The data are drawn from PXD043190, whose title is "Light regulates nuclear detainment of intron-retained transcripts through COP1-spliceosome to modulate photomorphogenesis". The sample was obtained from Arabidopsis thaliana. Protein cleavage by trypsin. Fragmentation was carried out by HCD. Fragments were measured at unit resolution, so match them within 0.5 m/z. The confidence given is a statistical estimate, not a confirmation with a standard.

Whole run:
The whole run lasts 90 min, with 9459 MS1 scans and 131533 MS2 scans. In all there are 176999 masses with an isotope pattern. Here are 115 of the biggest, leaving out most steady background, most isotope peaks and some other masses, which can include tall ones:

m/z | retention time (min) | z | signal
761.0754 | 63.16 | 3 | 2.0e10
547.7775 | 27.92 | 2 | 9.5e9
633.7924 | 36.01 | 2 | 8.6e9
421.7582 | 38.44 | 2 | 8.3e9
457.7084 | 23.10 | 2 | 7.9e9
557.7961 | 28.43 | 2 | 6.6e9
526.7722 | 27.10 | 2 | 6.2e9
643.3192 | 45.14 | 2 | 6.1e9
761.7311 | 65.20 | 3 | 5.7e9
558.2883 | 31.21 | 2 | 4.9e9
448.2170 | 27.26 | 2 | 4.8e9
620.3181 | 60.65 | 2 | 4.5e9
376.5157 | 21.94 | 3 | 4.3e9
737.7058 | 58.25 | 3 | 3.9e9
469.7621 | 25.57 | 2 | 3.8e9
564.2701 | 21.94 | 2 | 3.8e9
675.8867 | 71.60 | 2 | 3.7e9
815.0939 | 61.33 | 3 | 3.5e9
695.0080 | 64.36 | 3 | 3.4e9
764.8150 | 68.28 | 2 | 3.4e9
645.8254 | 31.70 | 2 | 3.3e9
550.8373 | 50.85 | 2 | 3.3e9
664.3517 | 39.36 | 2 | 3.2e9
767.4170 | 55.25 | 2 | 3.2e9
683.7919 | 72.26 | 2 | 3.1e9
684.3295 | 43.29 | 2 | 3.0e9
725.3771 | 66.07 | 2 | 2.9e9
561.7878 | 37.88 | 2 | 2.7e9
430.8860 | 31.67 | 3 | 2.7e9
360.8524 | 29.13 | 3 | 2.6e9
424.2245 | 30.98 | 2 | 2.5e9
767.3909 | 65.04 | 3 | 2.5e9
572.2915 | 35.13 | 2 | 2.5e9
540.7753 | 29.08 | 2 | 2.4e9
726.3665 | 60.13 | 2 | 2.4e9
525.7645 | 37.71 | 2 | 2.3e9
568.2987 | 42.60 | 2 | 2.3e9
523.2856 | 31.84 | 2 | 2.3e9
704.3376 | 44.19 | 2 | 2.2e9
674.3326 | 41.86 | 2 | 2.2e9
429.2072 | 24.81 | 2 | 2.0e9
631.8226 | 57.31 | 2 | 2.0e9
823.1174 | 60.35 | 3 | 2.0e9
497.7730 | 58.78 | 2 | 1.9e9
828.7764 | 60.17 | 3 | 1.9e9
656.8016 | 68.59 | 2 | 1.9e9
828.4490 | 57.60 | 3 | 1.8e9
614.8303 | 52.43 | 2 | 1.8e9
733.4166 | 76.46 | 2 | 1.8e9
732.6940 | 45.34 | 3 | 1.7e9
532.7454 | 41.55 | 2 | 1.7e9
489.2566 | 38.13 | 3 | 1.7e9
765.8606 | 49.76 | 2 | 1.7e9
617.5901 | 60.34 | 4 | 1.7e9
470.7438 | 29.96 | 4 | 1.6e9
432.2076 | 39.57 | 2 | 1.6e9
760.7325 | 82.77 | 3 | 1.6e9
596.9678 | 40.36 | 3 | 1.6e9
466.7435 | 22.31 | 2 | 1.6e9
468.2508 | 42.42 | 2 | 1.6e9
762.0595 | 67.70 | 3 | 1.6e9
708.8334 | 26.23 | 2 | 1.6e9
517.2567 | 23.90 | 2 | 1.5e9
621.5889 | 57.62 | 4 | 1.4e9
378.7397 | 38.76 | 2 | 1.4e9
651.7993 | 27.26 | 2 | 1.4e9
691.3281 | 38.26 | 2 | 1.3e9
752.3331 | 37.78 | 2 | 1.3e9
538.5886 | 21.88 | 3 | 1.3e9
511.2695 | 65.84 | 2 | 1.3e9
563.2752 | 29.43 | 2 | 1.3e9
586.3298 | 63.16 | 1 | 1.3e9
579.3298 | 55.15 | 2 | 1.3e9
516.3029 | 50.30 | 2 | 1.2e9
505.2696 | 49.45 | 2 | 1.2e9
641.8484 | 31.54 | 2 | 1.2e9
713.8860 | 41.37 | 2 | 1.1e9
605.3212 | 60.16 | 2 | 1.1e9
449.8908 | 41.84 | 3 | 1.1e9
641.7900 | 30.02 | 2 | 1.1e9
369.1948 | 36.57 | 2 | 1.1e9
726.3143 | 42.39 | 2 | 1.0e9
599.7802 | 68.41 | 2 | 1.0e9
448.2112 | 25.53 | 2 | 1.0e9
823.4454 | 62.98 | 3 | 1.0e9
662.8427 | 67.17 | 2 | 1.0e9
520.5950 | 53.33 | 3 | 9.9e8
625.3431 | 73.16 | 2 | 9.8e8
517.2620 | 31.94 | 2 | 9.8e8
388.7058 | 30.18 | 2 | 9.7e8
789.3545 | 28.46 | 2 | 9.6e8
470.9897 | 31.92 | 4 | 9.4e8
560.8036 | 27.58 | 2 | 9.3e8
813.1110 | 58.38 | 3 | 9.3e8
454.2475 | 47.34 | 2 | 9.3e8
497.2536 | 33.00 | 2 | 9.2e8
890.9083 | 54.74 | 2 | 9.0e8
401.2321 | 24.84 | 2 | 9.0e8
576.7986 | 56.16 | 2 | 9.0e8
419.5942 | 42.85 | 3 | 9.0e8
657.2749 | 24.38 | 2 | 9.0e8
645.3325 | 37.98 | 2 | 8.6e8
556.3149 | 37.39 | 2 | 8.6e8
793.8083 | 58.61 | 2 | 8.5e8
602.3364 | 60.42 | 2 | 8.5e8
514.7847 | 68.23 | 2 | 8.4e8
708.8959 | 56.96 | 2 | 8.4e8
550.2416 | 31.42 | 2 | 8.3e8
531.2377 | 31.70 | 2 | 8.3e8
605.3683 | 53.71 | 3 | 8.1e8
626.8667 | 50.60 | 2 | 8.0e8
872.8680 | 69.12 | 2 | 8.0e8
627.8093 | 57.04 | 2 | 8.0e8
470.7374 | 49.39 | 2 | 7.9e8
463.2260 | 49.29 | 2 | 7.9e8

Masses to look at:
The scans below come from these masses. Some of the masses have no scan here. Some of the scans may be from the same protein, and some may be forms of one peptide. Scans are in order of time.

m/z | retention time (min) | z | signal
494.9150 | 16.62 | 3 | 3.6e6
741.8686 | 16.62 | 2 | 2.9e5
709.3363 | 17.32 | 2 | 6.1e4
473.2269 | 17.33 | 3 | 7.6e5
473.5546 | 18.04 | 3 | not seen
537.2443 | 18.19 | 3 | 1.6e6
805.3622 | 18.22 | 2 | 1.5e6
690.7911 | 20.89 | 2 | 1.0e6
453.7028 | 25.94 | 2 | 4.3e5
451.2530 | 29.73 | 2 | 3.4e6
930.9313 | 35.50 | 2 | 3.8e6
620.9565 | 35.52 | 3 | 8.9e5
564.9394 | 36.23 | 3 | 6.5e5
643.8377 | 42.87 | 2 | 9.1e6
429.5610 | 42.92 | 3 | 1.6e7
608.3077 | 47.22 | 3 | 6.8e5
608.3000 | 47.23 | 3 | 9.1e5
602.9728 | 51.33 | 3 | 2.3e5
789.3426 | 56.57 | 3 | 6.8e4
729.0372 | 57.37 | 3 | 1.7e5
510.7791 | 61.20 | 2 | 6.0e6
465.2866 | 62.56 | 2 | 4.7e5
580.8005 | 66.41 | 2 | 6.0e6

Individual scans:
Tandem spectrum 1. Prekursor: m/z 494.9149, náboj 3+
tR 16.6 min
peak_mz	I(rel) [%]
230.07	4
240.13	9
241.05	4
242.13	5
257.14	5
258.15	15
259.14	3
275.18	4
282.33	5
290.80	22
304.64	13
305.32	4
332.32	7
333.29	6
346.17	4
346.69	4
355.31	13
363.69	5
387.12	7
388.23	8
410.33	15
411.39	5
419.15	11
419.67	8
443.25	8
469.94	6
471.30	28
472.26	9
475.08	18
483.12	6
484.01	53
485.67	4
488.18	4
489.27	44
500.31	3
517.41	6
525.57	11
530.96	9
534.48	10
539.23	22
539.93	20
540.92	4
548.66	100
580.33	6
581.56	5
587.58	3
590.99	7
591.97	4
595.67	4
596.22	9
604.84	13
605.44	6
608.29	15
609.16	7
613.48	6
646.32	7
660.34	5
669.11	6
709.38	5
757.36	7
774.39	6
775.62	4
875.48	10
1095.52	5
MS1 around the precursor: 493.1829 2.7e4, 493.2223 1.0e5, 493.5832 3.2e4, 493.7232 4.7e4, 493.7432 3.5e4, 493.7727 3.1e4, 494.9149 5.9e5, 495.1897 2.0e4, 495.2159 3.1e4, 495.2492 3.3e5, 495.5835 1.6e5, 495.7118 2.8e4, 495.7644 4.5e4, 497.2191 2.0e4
Top candidate: REGQHTQEELQK (0.99)
Peak labels: y2-H2O+ at 257.14; a2+ or y2-NH3+ at 258.15; y2+ at 275.18; b5++ at 304.64; b6++ at 355.31; y3+ at 388.23; b7-H2O++ at 410.33; b7++ at 419.15; a4+ or y11+++ at 443.25; b4+ at 471.30; b4+ isotope at 472.26; b8-H2O++ or b8-NH3++ at 475.08; b8++ at 484.01; prec-H2O+++ at 489.27; y4-NH3+ at 500.31; y4+ at 517.41; b9-H2O++ at 539.23; b9++ at 548.66; b10-H2O++ or b10-NH3++ at 596.22; b10++ at 604.84; b5+ at 608.29; b5+ isotope at 609.16; y5+ at 646.32; b6+ at 709.38; y6+ at 774.39; y7+ at 875.48; b9+ at 1095.52

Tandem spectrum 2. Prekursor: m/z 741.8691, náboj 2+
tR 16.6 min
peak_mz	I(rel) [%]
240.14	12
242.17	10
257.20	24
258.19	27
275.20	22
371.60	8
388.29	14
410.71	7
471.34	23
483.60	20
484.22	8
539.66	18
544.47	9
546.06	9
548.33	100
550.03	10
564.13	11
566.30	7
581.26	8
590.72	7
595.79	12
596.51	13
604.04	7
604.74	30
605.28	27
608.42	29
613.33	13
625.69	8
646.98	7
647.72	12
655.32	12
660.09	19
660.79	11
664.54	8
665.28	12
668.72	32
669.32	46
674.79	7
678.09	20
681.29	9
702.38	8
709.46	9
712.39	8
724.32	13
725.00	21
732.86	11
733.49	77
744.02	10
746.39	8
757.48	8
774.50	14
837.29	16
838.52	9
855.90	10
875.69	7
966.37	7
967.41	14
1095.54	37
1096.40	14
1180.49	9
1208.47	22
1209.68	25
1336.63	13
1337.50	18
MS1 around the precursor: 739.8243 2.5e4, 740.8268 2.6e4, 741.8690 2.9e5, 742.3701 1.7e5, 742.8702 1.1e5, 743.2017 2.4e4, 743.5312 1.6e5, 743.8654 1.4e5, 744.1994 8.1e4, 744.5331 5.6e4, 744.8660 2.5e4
Same neutral mass as scan 1, in a different charge state and at about the same time. Shared peaks include that scan's b6+, b9+, b9++, b10++, y2+, y3+, y6+ and y7+.
Top candidate: REGQHTQEELQK (0.99)
Peak labels: y2-H2O+ at 257.20; a2+ or y2-NH3+ at 258.19; y2+ at 275.20; y3+ at 388.29; b4+ at 471.34; b9++ at 548.33; b10++ at 604.74; b5+ at 608.42; b11++ at 668.72; b6+ at 709.46; prec-H2O++ at 732.86; y6-NH3+ at 757.48; y6+ at 774.50; b7+ at 837.29; y7+ at 875.69; b8+ at 966.37; b9+ at 1095.54; b9+ isotope at 1096.40; b10+ at 1208.47; b11+ at 1336.63

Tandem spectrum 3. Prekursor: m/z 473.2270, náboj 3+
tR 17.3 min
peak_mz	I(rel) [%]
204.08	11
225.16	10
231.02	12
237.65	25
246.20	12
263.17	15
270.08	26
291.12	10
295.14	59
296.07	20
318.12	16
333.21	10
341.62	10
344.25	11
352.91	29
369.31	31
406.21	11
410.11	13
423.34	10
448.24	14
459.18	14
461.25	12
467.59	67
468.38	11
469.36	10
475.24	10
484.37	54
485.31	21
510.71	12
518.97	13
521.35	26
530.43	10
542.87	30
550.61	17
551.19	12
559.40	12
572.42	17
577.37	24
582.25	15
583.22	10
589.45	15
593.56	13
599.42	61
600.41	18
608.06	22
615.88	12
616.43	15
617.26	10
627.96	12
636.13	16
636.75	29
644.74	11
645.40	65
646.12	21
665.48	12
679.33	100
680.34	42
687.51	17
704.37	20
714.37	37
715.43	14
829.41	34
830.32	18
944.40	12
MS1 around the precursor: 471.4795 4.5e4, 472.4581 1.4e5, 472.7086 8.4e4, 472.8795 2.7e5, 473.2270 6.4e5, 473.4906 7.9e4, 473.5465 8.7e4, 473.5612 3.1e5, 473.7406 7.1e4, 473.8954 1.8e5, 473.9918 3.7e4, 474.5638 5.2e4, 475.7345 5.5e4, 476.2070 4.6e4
Top candidate: RIVDDDDDRNGK (0.99)
Peak labels: y2+ at 204.08; y5++ at 295.14; y3+ at 318.12; y6++ at 352.91; b3+ at 369.31; b4+ at 484.37; b4+ isotope at 485.31; y5+ at 589.45; b5+ at 599.42; b5+ isotope at 600.41; b10++ at 608.06; y6+ at 704.37; b6+ at 714.37; b6+ isotope at 715.43; b7+ at 829.41; b7+ isotope at 830.32; b8+ at 944.40

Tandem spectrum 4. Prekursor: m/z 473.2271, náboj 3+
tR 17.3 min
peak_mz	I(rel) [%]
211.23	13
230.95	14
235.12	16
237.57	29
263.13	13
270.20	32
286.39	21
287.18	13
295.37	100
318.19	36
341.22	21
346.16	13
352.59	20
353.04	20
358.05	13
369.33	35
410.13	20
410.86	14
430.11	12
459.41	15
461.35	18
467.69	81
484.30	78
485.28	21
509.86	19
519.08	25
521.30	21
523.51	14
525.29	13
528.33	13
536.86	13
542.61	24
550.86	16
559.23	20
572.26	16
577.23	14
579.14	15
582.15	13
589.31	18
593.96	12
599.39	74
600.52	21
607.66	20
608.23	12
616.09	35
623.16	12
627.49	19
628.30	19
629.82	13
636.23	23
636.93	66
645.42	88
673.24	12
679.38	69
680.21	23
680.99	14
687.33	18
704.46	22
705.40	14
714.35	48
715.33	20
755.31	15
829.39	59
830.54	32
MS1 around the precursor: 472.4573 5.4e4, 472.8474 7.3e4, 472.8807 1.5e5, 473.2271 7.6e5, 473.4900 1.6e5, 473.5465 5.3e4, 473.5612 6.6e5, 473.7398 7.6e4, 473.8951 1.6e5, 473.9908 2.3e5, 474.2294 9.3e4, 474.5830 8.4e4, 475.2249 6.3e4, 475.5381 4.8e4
Same precursor as scan 3 and at about the same time. Recurring here: scan 3's b4+, b5+, b6+, b7+, y3+, y5+, y5++ and y6++.
Top candidate: RIVDDDDDRNGK (0.99)
Peak labels: b2+ at 270.20; y5++ at 295.37; y3+ at 318.19; y6++ at 352.59; b3+ at 369.33; y7++ at 410.13; b4+ at 484.30; b4+ isotope at 485.28; y9++ at 525.29; b9++ at 550.86; y5-NH3+ at 572.26; y5+ at 589.31; b5+ at 599.39; b5+ isotope at 600.52; b11++ at 636.23; b6+ at 714.35; b6+ isotope at 715.33; b7+ at 829.39; b7+ isotope at 830.54

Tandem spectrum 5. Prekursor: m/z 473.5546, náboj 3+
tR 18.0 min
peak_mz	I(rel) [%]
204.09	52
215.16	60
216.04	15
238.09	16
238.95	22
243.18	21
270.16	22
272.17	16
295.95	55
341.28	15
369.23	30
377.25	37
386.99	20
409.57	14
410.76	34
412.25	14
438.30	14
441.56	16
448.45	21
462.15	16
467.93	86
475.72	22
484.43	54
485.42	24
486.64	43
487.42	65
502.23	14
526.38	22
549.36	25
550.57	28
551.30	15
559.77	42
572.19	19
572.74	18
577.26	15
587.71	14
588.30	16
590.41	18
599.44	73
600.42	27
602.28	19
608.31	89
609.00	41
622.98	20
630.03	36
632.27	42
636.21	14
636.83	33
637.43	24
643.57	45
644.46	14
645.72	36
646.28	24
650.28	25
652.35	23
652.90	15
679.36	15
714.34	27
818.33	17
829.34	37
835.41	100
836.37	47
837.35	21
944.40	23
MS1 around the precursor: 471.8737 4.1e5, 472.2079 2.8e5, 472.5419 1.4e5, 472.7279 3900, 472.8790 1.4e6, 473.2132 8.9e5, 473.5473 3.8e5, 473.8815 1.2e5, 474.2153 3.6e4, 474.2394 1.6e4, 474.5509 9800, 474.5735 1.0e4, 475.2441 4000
Compared with scan 4, the neutral mass is about 0.98 Da heavier. Recurring here: scan 4's b2+, b3+, b4+, b6+ and b7+.
Top candidate: RIVDDDDDRN[Deamidated]GK (0.99)
Peak labels: y2+ at 204.09; y4++ at 238.09; b2+ at 270.16; a3+ at 341.28; b3+ at 369.23; y7++ at 410.76; b4+ at 484.43; b4+ isotope at 485.42; y5+ at 590.41; b5+ or b10-H2O++ at 599.44; b10++ at 608.31; y11++ at 632.27; b11++ at 636.83; b6+ at 714.34; b7+ at 829.34; b8+ at 944.40

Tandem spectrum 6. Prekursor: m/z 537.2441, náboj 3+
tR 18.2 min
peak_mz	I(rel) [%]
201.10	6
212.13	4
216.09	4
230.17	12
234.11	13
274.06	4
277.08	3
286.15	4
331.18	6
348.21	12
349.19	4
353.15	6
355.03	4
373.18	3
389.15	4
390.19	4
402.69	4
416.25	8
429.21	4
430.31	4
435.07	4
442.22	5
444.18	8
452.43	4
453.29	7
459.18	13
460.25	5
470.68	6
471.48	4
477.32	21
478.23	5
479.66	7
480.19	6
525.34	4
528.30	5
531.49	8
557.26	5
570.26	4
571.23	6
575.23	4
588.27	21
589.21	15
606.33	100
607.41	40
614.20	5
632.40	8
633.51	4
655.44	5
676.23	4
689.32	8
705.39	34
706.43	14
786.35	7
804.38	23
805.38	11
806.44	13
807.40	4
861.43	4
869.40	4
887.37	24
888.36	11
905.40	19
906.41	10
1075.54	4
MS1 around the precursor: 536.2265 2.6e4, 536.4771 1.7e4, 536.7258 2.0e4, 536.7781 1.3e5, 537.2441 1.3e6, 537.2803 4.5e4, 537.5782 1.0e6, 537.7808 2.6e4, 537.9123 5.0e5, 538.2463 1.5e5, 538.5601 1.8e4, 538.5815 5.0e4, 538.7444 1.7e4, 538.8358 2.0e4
Top candidate: TKGETDGDTVEENSK (0.99)
Peak labels: b2-H2O+ at 212.13; b2+ at 230.17; y2+ at 234.11; y3-NH3+ at 331.18; y3+ at 348.21; b8++ at 402.69; b4+ at 416.25; y4-H2O+ at 459.18; y4+ at 477.32; y4+ isotope at 478.23; y5-H2O+ at 588.27; y5+ at 606.33; y5+ isotope at 607.41; b6+ at 632.40; b6+ isotope at 633.51; b7+ at 689.32; y6+ at 705.39; y6+ isotope at 706.43; b8-H2O+ at 786.35; b8+ at 804.38; b8+ isotope at 805.38; y7+ at 806.44; y7+ isotope at 807.40; b9-H2O+ at 887.37; b9-H2O+ isotope at 888.36; b9+ at 905.40; b9+ isotope at 906.41; y10-H2O+ at 1075.54

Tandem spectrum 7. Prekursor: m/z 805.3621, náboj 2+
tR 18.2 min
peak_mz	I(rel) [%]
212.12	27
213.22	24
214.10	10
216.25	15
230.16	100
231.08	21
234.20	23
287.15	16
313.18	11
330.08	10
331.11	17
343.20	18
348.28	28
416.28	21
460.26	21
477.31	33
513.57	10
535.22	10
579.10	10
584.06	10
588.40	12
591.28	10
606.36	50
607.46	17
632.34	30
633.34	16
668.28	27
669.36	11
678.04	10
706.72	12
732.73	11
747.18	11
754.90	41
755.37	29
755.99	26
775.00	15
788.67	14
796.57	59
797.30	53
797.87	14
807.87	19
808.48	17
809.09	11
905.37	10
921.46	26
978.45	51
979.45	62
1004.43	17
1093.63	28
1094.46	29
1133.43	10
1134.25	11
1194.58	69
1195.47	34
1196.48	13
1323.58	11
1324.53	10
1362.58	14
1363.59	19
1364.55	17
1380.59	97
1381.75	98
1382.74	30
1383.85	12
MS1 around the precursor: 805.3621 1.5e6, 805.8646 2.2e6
The same neutral mass as scan 6, at another charge and at about the same time. The peaks in common include scan 6's b2+, b4+, b6+, b9+, y2+, y3+, y4+ and y5+.
Top candidate: TKGETDGDTVEENSK (0.99)
Peak labels: b2-H2O+ at 212.12; b2+ at 230.16; y2+ at 234.20; b3+ at 287.15; y3+ at 348.28; b4+ at 416.28; y4-NH3+ at 460.26; y4+ at 477.31; y5+ at 606.36; y5+ isotope at 607.46; b6+ at 632.34; b6+ isotope at 633.34; y14++ at 754.90; prec-H2O++ at 796.57; prec-NH3++ at 797.30; b9+ at 905.37; y8+ at 921.46; y9+ at 978.45; b10+ at 1004.43; y10+ at 1093.63; b11+ at 1133.43; y11+ at 1194.58; y11+ isotope at 1195.47; y12+ at 1323.58; y12+ isotope at 1324.53; y13-H2O+ at 1362.58; y13-NH3+ at 1363.59; y13-NH3+ isotope at 1364.55; y13+ at 1380.59; y13+ isotope at 1381.75

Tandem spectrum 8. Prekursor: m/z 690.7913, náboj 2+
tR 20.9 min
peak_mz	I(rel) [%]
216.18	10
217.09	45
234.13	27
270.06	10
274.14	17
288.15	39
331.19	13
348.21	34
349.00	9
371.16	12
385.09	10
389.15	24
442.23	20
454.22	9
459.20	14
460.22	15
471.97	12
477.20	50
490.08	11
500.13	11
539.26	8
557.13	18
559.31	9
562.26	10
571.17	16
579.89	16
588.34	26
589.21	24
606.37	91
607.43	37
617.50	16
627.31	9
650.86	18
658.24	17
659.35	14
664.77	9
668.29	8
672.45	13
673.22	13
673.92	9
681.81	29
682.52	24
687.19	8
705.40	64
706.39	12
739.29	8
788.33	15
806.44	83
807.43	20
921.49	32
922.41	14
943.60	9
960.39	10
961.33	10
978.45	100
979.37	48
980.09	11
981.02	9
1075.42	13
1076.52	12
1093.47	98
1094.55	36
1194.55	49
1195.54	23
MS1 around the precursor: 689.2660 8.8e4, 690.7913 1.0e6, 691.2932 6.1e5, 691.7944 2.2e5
Relative to scan 7, the neutral mass is about 229.14 Da lighter. The peaks in common include scan 7's y2+, y3+, y4+, y5+, y8+, y9+, y10+ and y11+.
Top candidate: GETDGDTVEENSK (0.99)
Peak labels: y2-H2O+ at 216.18; y2+ at 234.13; b3-H2O+ at 270.06; b3+ at 288.15; y3-NH3+ at 331.19; y3+ at 348.21; b4-H2O+ at 385.09; b5-H2O+ at 442.23; b5+ at 460.22; y4+ at 477.20; b6-H2O+ at 557.13; y5-H2O+ at 588.34; y5+ at 606.37; y5+ isotope at 607.43; b7-H2O+ at 658.24; prec-H2O++ at 681.81; y6+ at 705.40; y6+ isotope at 706.39; y7+ at 806.44; y7+ isotope at 807.43; y8+ at 921.49; y8+ isotope at 922.41; y9+ at 978.45; y9+ isotope at 979.37; y10+ at 1093.47; y10+ isotope at 1094.55; y11+ at 1194.55; y11+ isotope at 1195.54

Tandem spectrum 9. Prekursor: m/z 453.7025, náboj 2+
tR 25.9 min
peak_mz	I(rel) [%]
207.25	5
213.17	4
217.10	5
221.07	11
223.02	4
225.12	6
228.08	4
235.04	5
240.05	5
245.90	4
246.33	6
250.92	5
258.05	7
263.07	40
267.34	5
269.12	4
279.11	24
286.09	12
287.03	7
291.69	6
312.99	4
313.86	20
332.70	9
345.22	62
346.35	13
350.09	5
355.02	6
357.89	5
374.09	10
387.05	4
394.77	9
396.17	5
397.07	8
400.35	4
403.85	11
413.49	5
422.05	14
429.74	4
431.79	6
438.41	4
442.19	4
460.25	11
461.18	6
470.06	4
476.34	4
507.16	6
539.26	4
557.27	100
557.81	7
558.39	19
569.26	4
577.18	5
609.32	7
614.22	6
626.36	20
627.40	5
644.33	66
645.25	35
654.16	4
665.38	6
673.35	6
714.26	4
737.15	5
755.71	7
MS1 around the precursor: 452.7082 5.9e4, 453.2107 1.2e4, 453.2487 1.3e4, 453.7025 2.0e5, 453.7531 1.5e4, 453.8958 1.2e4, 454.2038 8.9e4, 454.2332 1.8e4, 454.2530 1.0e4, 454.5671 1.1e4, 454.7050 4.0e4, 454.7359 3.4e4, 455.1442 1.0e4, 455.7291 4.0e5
Top candidate: DM[Oxidation]SPDGLR (0.98)
Peak labels: a2+ at 235.04; b2+ at 263.07; y5++ at 279.11; y6-H2O++ at 313.86; y3+ at 345.22; b3+ at 350.09; y4-H2O+ at 442.19; y4+ at 460.25; y5-H2O+ at 539.26; y5+ at 557.27; y6-H2O+ at 626.36; y6+ at 644.33; y6+ isotope at 645.25; b7-H2O+ at 714.26

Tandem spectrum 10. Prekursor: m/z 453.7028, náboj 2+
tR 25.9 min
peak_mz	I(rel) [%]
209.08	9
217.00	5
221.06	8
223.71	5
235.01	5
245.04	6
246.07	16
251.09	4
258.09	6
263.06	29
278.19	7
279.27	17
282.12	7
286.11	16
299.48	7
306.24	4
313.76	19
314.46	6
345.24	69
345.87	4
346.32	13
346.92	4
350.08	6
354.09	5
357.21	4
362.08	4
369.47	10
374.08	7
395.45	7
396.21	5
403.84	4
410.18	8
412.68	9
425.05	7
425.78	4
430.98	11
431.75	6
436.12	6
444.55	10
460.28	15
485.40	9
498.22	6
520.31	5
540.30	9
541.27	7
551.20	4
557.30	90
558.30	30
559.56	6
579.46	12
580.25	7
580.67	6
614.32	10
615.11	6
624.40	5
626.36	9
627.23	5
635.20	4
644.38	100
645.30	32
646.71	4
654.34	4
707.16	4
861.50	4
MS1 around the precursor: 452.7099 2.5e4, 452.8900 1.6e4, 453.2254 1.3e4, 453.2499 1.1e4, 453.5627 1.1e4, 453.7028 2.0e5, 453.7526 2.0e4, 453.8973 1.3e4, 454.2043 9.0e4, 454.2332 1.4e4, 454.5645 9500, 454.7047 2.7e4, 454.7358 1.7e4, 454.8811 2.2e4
Same precursor as scan 9 and at about the same time. Shared peaks include that scan's b2+, b3+, y3+, y4+, y5+, y5++ and y6+.
Top candidate: DM[Oxidation]SPDGLR (0.99)
Peak labels: a2+ at 235.01; b2-H2O+ at 245.04; b2-NH3+ at 246.07; b2+ at 263.06; y5++ at 279.27; y6-H2O++ at 313.76; y3+ at 345.24; b3+ at 350.08; prec-H2O++ at 444.55; y4+ at 460.28; y5-NH3+ at 540.30; y5+ at 557.30; y5+ isotope at 558.30; y6-H2O+ at 626.36; y6+ at 644.38; y6+ isotope at 645.30

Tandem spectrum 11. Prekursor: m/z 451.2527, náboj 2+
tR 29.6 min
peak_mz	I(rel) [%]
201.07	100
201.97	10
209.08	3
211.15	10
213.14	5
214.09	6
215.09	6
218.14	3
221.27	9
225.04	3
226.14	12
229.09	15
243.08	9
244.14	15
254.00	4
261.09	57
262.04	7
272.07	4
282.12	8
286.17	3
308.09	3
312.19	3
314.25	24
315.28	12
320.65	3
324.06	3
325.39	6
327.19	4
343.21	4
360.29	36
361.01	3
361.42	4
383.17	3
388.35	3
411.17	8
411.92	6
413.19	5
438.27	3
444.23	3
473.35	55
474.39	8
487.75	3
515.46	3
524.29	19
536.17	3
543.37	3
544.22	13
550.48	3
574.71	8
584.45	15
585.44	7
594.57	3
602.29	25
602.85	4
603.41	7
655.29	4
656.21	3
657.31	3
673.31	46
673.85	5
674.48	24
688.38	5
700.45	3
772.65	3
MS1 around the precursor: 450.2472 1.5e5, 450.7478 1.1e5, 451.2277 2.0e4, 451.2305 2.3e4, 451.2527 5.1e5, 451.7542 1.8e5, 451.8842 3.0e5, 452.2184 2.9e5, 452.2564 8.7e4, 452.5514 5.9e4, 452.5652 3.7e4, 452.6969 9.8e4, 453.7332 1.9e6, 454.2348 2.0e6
Top candidate: EVAEIVNK (0.99)
Peak labels: a2+ at 201.07; b2-H2O+ at 211.15; b2+ at 229.09; y2-H2O+ at 243.08; y2-NH3+ at 244.14; y2+ at 261.09; a3+ at 272.07; b3-H2O+ at 282.12; y3-NH3+ at 343.21; y3+ at 360.29; b4-H2O+ at 411.17; y4+ at 473.35; y4+ isotope at 474.39; b5-H2O+ at 524.29; y5+ at 602.29; y6-H2O+ at 655.29; y6+ at 673.31

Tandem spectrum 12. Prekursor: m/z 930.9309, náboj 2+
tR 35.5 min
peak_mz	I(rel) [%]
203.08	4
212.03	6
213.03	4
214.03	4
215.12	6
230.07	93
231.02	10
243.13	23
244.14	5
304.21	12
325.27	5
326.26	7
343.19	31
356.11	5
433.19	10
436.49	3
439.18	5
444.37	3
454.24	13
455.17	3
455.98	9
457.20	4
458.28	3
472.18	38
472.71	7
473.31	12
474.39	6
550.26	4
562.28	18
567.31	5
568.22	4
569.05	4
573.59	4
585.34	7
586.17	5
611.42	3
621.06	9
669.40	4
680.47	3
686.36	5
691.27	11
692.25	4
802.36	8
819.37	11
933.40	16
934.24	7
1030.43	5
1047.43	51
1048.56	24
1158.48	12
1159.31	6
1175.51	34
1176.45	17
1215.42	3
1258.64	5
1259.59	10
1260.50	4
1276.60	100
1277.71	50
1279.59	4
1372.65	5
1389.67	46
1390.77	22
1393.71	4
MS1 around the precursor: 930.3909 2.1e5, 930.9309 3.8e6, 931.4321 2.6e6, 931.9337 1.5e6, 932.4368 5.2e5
Top candidate: TQLEITQNNQEEEER (0.99)
Peak labels: b2-H2O+ at 212.03; b2+ at 230.07; y2+ at 304.21; b3-H2O+ at 325.27; b3-NH3+ at 326.26; b3+ at 343.19; y3+ at 433.19; a4+ at 444.37; b4-H2O+ at 454.24; b4+ at 472.18; y4+ at 562.28; b5-H2O+ at 567.31; b5+ at 585.34; b6-NH3+ at 669.40; b6+ at 686.36; y5+ at 691.27; y5+ isotope at 692.25; y6-NH3+ at 802.36; y6+ at 819.37; y7+ at 933.40; y7+ isotope at 934.24; y8-NH3+ at 1030.43; y8+ at 1047.43; y8+ isotope at 1048.56; y9-NH3+ at 1158.48; y9-NH3+ isotope at 1159.31; y9+ at 1175.51; y9+ isotope at 1176.45; y10-H2O+ at 1258.64; y10-NH3+ at 1259.59; y10-NH3+ isotope at 1260.50; y10+ at 1276.60; y10+ isotope at 1277.71; y11-NH3+ at 1372.65; y11+ at 1389.67; y11+ isotope at 1390.77

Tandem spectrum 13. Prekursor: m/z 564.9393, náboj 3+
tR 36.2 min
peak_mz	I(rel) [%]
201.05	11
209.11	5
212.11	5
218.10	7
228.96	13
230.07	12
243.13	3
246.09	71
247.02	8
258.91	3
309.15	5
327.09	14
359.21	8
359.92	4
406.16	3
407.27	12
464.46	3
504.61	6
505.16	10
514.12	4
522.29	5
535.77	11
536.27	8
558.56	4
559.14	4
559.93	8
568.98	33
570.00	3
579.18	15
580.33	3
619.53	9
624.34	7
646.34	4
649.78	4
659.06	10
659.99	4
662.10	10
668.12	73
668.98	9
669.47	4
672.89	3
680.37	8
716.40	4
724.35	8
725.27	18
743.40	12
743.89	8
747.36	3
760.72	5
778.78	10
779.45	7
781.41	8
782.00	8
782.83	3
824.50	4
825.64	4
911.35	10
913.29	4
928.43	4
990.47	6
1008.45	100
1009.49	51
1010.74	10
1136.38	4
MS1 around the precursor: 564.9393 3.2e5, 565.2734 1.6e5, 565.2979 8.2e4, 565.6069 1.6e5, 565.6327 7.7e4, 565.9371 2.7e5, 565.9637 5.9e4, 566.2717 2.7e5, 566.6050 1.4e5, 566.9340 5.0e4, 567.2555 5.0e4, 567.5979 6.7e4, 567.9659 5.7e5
Top candidate: MNLPTKPSGSTGDMTR (0.99)
Peak labels: a2+ at 218.10; b2+ at 246.09; b3+ at 359.21; y3+ at 407.27; y4-NH3+ or y10++ at 505.16; y4+ at 522.29; y11++ at 568.98; y5+ at 579.18; y5+ isotope at 580.33; y12++ at 619.53; y13-H2O++ at 659.06; y13++ at 668.12; y6+ at 680.37; y14++ at 724.35; y15++ at 781.41; y8+ at 824.50; y9+ at 911.35; y10-H2O+ at 990.47; y10+ at 1008.45; y10+ isotope at 1009.49

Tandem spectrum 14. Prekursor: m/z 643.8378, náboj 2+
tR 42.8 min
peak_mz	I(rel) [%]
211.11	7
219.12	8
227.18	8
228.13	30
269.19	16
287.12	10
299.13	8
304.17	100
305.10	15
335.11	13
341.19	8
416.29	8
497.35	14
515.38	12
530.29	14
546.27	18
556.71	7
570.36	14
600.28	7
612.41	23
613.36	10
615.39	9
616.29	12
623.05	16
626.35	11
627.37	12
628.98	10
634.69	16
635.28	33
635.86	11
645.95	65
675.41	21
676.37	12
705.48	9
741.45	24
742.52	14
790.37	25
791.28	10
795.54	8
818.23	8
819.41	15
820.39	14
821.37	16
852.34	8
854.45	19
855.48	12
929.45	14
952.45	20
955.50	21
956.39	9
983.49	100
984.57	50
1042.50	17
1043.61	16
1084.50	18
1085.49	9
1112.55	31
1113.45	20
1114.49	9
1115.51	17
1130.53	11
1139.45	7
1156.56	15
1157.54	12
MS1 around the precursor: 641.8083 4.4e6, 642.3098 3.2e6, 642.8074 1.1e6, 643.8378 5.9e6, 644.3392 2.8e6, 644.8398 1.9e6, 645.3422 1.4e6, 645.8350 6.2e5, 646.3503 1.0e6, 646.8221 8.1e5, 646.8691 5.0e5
Top candidate: INLRDELEER (0.99)
Peak labels: b2-NH3+ at 211.11; b2+ at 228.13; y2-NH3+ at 287.12; y2+ at 304.17; b3+ at 341.19; y3-NH3+ at 416.29; b4+ at 497.35; y8++ at 530.29; y4+ at 546.27; b9++ at 556.71; b5+ at 612.41; b5+ isotope at 613.36; prec-H2O++ at 634.69; y5+ at 675.41; b6+ at 741.45; b6+ isotope at 742.52; y6+ at 790.37; y6+ isotope at 791.28; b7+ at 854.45; b7+ isotope at 855.48; y7-NH3+ at 929.45; a8+ at 955.50; b8+ at 983.49; b8+ isotope at 984.57; y8-NH3+ at 1042.50; b9+ at 1112.55; b9+ isotope at 1113.45; y9-NH3+ at 1156.56; y9-NH3+ isotope at 1157.54

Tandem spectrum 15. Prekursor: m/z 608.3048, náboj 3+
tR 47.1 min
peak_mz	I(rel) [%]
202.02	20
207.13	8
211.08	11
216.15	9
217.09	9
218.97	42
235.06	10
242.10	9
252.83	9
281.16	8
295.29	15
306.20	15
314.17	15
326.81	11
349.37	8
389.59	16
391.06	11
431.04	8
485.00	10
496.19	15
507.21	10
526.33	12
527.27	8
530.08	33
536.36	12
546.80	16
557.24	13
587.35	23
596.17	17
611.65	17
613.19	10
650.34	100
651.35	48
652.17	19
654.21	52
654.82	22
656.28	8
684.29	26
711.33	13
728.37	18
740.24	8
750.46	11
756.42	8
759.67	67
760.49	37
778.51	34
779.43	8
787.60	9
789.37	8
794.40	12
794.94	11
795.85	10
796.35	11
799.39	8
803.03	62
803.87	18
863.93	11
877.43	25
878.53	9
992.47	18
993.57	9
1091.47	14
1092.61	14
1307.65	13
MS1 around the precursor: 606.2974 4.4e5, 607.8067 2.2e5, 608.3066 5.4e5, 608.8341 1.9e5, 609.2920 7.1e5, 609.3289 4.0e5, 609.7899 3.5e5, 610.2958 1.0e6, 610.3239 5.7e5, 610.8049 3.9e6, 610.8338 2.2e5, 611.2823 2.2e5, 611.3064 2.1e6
Top candidate: AM[Oxidation]SPISEVDVKPGFSSR (0.99)
Peak labels: b2+ at 218.97; b3+ at 306.20; y4+ at 496.19; b11++ at 587.35; y6+ at 650.34; y6+ isotope at 651.35; y12++ at 654.21; y13++ at 711.33; y14++ at 759.67; y7+ at 778.51; y7+ isotope at 779.43; y15++ at 803.03; y8+ at 877.43; y8+ isotope at 878.53; y9+ at 992.47; y9+ isotope at 993.57; y10+ at 1091.47; y12+ at 1307.65

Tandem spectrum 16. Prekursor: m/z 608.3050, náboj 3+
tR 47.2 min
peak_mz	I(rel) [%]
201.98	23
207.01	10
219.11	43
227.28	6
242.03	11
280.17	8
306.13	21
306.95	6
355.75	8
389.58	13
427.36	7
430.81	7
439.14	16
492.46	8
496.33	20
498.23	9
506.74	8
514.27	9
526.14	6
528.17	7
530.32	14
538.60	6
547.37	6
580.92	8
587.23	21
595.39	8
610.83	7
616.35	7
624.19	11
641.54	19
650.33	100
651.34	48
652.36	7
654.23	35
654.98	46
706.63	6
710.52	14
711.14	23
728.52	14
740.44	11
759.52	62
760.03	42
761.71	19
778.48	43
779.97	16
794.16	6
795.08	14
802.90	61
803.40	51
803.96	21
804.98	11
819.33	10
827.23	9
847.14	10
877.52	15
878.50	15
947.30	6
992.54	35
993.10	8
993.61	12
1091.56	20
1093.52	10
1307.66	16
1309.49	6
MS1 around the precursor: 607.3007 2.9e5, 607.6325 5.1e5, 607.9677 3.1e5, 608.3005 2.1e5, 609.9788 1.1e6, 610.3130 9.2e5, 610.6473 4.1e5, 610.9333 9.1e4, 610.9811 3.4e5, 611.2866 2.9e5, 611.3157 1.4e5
Same precursor as scan 15 and at about the same time. Shared peaks include that scan's y8+, y9+, y10+, y12+, y12++, y13++, y14++ and y15++.
Top candidate: AM[Oxidation]SPISEVDVKPGFSSR (0.99)
Peak labels: b2+ at 219.11; b3+ at 306.13; y8++ at 439.14; y4+ at 496.33; b5-H2O+ at 498.23; y14+++ at 506.74; b10-H2O++ at 514.27; b11++ at 587.23; y11++ at 610.83; y6+ at 650.33; y6+ isotope at 651.34; y12++ at 654.23; y13++ at 711.14; y14++ at 759.52; y7+ at 778.48; y15-H2O++ at 794.16; y15++ at 802.90; y8+ at 877.52; y9+ at 992.54; y10+ at 1091.56; y12+ at 1307.66

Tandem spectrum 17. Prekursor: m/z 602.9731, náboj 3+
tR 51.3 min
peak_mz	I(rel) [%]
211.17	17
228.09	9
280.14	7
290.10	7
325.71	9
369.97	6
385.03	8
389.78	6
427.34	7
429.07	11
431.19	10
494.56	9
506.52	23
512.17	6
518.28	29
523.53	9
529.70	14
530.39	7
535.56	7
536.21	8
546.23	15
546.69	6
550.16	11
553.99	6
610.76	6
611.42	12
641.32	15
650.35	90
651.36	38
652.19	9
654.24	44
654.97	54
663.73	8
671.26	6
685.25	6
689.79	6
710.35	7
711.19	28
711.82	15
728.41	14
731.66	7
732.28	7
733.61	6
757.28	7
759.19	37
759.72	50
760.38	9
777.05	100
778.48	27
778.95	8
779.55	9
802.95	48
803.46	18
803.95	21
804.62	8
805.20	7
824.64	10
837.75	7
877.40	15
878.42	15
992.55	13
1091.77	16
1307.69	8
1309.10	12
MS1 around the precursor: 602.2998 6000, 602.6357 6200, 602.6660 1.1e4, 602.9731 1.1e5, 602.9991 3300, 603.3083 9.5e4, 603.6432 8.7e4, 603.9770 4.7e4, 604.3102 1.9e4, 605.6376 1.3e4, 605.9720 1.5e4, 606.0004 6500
Against scan 15, the neutral mass is about 16.00 Da lighter. Shared peaks include scan 15's y7+, y8+, y9+, y12+, y12++, y13++, y14++ and y15++. Moved by the same mass: scan 15's b3+ to 290.10.
Top candidate: AMSPISEVDVKPGFSSR (0.99)
Peak labels: b3+ at 290.10; y6++ or y9-H2O+++ at 325.71; y7++ at 389.78; b10-H2O++ at 506.52; y10++ at 546.23; y11++ at 610.76; y6+ at 650.35; y6+ isotope at 651.36; y12++ at 654.24; y13++ at 711.19; y14++ at 759.72; y7+ at 778.48; y15++ at 802.95; y8+ at 877.40; y9+ at 992.55; y12+ at 1307.69

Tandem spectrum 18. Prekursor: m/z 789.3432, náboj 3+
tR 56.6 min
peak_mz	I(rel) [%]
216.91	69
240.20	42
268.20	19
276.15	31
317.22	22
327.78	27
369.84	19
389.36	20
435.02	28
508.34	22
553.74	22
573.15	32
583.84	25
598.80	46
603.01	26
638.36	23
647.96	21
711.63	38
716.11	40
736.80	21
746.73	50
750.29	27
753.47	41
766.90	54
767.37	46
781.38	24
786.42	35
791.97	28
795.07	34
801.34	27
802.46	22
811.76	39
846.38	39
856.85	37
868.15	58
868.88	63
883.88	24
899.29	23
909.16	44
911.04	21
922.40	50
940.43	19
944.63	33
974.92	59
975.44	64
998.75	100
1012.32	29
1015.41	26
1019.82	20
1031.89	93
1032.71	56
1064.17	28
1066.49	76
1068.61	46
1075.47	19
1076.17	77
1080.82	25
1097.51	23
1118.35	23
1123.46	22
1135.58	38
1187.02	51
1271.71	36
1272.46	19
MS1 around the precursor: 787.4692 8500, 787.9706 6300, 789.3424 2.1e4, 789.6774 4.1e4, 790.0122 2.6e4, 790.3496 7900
Top candidate: DTSDNVDSFLHHTFNSDGTEK (0.99)
Peak labels: y2+ or a3+ at 276.15; y7+ at 750.29; y13++ at 766.90; y15++ at 868.15; y17++ at 974.92; y18++ at 1031.89; y19++ at 1075.47; y10+ at 1135.58

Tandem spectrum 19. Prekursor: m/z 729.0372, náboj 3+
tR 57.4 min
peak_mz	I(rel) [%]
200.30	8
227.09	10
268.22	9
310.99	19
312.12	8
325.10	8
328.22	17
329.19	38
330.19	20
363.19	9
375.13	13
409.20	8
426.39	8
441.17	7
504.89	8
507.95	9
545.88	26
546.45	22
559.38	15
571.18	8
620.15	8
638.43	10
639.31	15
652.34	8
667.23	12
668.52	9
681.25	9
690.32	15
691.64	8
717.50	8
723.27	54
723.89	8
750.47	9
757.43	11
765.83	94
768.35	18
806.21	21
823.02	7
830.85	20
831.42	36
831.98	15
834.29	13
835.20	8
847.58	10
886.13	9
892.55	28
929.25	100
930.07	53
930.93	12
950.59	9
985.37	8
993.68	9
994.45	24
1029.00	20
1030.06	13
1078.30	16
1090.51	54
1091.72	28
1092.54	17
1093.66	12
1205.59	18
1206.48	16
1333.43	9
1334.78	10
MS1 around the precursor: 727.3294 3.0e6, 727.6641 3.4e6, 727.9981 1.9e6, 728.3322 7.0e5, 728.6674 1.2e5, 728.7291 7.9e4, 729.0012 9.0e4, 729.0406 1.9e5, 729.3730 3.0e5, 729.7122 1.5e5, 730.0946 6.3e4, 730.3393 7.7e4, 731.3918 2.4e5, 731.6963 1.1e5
Top candidate: QAEPVMPVKDPTSDMAIISR (0.99)
Peak labels: b2+ at 200.30; b3+ at 329.19; y3+ at 375.13; b4-NH3+ at 409.20; b4+ at 426.39; y10++ at 545.88; y5+ at 559.38; b12-H2O++ or b6-H2O+ at 638.43; b6-NH3+ at 639.31; y12++ at 667.23; y6+ at 690.32; prec-H2O+++ at 723.27; y14++ at 765.83; y15++ at 831.42; y8+ at 892.55; y17++ at 929.25; y18++ at 993.68; y19++ at 1029.00; y10+ at 1090.51; y11+ at 1205.59; y11+ isotope at 1206.48

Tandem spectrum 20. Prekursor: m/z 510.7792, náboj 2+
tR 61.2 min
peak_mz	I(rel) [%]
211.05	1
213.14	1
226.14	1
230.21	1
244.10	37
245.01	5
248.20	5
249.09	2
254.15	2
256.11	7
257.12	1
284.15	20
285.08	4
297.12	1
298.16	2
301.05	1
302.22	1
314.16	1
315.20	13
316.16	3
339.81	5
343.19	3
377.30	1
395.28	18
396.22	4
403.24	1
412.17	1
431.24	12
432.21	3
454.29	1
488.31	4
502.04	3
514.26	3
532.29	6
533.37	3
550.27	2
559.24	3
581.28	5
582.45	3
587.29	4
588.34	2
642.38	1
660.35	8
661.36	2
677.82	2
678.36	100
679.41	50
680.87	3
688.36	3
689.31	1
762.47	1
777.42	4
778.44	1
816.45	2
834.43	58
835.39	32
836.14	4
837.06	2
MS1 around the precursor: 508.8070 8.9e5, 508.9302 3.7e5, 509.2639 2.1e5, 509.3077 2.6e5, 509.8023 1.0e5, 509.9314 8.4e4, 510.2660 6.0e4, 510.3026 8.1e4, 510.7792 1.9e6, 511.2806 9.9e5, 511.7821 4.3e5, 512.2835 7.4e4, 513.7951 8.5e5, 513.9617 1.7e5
Top candidate: SVGVPWFTK (0.99)
Peak labels: b3+ at 244.10; y2+ at 248.20; a4+ at 315.20; y5++ at 339.81; b4+ at 343.19; y3+ at 395.28; y3+ isotope at 396.22; y4+ at 581.28; y4+ isotope at 582.45; y5-H2O+ at 660.35; y5+ at 678.36; y5+ isotope at 679.41; y6+ at 777.42; y6+ isotope at 778.44; y7-H2O+ at 816.45; y7+ at 834.43; y7+ isotope at 835.39

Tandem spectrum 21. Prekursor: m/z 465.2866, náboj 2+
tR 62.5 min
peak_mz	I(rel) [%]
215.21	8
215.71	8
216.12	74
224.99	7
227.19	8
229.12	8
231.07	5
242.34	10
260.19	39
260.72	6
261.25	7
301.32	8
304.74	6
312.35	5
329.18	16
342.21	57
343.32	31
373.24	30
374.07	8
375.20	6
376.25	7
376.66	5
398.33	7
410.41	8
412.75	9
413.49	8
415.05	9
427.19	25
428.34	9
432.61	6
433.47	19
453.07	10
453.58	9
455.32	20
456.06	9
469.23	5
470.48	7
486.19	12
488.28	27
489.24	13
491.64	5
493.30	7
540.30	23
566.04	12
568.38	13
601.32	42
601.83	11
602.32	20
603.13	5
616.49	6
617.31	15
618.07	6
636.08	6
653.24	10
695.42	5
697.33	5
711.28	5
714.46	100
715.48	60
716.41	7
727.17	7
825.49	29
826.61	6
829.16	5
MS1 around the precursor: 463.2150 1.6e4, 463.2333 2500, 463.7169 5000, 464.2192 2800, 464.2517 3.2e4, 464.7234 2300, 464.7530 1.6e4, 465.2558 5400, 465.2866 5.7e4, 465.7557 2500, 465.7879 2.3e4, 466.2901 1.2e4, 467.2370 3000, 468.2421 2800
Top candidate: SQLLDILK (0.99)
Peak labels: b2+ at 216.12; y2+ at 260.19; b3+ at 329.18; y3+ at 373.24; y3+ isotope at 374.07; y4+ at 488.28; b5-NH3+ at 540.30; y5+ at 601.32; y6+ at 714.46; y6+ isotope at 715.48; y7-NH3+ at 825.49; y7-NH3+ isotope at 826.61

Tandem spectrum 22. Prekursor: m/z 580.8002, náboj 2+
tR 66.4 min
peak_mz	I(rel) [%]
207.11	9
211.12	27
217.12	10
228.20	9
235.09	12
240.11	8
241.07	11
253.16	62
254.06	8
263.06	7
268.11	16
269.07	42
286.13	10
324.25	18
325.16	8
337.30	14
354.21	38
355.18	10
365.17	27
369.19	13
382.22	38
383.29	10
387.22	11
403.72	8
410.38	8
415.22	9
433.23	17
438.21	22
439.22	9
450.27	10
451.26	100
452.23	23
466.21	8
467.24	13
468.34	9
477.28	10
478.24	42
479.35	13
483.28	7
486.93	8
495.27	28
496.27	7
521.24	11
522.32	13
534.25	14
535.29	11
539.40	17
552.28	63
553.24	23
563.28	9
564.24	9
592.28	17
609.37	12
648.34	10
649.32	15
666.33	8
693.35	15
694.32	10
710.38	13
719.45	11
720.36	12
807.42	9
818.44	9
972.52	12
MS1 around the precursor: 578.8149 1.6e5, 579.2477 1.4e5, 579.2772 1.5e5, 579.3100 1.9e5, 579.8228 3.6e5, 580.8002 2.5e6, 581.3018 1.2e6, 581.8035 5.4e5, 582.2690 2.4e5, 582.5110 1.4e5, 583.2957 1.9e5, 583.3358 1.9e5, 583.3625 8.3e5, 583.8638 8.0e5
Top candidate: GNPLLNTPTSF (0.99)
Peak labels: y2-H2O+ at 235.09; a3+ at 241.07; y2+ at 253.16; b3+ at 269.07; y3+ at 354.21; y3+ isotope at 355.18; b4-NH3+ at 365.17; b4+ at 382.22; b4+ isotope at 383.29; y4-H2O+ at 433.23; y4+ at 451.26; y4+ isotope at 452.23; b5-H2O+ at 477.28; b5-NH3+ at 478.24; b5-NH3+ isotope at 479.35; b5+ at 495.27; b5+ isotope at 496.27; y5-H2O+ at 534.25; y5+ at 552.28; y5+ isotope at 553.24; b6-NH3+ at 592.28; b6+ at 609.37; y6-H2O+ at 648.34; y6-NH3+ at 649.32; y6+ at 666.33; b7-NH3+ at 693.35; b7+ at 710.38; b8+ at 807.42; y9-NH3+ at 972.52

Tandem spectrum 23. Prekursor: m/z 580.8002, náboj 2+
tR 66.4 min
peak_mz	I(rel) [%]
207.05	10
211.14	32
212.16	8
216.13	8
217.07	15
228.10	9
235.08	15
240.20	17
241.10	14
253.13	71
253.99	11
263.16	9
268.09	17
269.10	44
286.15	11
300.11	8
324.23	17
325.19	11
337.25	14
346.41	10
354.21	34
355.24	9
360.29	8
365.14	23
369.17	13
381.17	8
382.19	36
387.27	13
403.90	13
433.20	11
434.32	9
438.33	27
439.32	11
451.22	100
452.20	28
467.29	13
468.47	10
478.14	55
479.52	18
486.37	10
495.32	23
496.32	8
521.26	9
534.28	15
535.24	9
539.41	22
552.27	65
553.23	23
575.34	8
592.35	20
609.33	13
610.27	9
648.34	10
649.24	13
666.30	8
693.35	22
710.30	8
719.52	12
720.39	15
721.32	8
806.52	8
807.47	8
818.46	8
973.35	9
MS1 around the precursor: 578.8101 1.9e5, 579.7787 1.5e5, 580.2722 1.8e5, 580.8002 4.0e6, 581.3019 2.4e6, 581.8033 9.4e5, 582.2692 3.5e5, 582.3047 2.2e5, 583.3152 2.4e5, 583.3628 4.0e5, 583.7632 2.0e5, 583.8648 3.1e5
The same precursor as scan 22 and at about the same time. Shared peaks include that scan's b6+, b7+, b8+, y2+, y3+, y4+, y5+ and y6+.
Top candidate: GNPLLNTPTSF (0.99)
Peak labels: y2-H2O+ at 235.08; y2+ at 253.13; b3+ at 269.10; y3+ at 354.21; y3+ isotope at 355.24; b4-NH3+ at 365.14; b4+ at 382.19; y4-H2O+ at 433.20; y4+ at 451.22; y4+ isotope at 452.20; b5+ at 495.32; b5+ isotope at 496.32; y5-H2O+ at 534.28; y5+ at 552.27; y5+ isotope at 553.23; b6-NH3+ at 592.35; b6+ at 609.33; y6-H2O+ at 648.34; y6-NH3+ at 649.24; y6+ at 666.30; b7-NH3+ at 693.35; b7+ at 710.30; b8+ at 807.47

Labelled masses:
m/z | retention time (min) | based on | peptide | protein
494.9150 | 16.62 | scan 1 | REGQHTQEELQK | Uncharacterized protein (Q8LD33)
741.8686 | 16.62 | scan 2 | REGQHTQEELQK | Uncharacterized protein (Q8LD33)
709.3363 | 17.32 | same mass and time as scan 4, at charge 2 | RIVDDDDDRNGK | ASIL1
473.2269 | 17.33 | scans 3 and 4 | RIVDDDDDRNGK | ASIL1
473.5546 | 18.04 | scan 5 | RIVDDDDDRN[Deamidated]GK | ASIL1
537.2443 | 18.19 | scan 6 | TKGETDGDTVEENSK | CIP7
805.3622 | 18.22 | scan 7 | TKGETDGDTVEENSK | CIP7
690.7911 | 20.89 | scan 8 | GETDGDTVEENSK | CIP7
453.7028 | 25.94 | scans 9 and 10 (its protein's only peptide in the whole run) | DM[Oxidation]SPDGLR | VPS36 (rests on one peptide)
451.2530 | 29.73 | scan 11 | EVAEIVNK | ASIL1
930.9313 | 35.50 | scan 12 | TQLEITQNNQEEEER | ASIL1
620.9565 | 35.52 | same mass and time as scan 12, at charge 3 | TQLEITQNNQEEEER | ASIL1
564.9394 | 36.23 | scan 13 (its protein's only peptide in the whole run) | MNLPTKPSGSTGDMTR | SRL1 (rests on one peptide)
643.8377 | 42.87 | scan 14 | INLRDELEER | Uncharacterized protein (Q8LD33)
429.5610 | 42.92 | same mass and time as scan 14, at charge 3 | INLRDELEER | Uncharacterized protein (Q8LD33)
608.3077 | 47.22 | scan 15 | AM[Oxidation]SPISEVDVKPGFSSR | BHLH122
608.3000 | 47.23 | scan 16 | AM[Oxidation]SPISEVDVKPGFSSR | BHLH122
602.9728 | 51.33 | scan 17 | AMSPISEVDVKPGFSSR | BHLH122
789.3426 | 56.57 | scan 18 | DTSDNVDSFLHHTFNSDGTEK | BHLH122
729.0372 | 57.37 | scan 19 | QAEPVMPVKDPTSDMAIISR | CUV
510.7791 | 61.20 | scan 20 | SVGVPWFTK | CIP7
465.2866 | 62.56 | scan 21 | SQLLDILK | CUV
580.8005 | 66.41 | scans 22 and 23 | GNPLLNTPTSF | Uncharacterized protein (Q8LD33)

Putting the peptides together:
- Scans 1, 2, 14, 22 and 23: 3 peptides of Uncharacterized protein (Q8LD33). These scans cover residues 45-66 and 175-185 of its 230 residues.
- Scans 3, 4, 5, 11 and 12: 3 peptides of Trihelix transcription factor ASIL1 (ASIL1, Q9SYG2). These scans cover residues 125-132, 343-357 and 365-376 of its 383 residues.
- Scans 6, 7, 8 and 20: 3 peptides of COP1-interacting protein 7 (CIP7, O80386). These scans cover residues 66-74 and 138-152 of its 1058 residues.
- Scans 15, 16, 17 and 18: 2 peptides of Transcription factor bHLH122 (BHLH122, Q9C690). These scans cover residues 67-87 and 211-227 of its 379 residues.
- Scans 19 and 21: 2 peptides of Pre-mRNA-splicing factor ATP-dependent RNA helicase DEAH7 (CUV, F4K2E9). These scans cover residues 449-468 and 1077-1084 of its 1255 residues.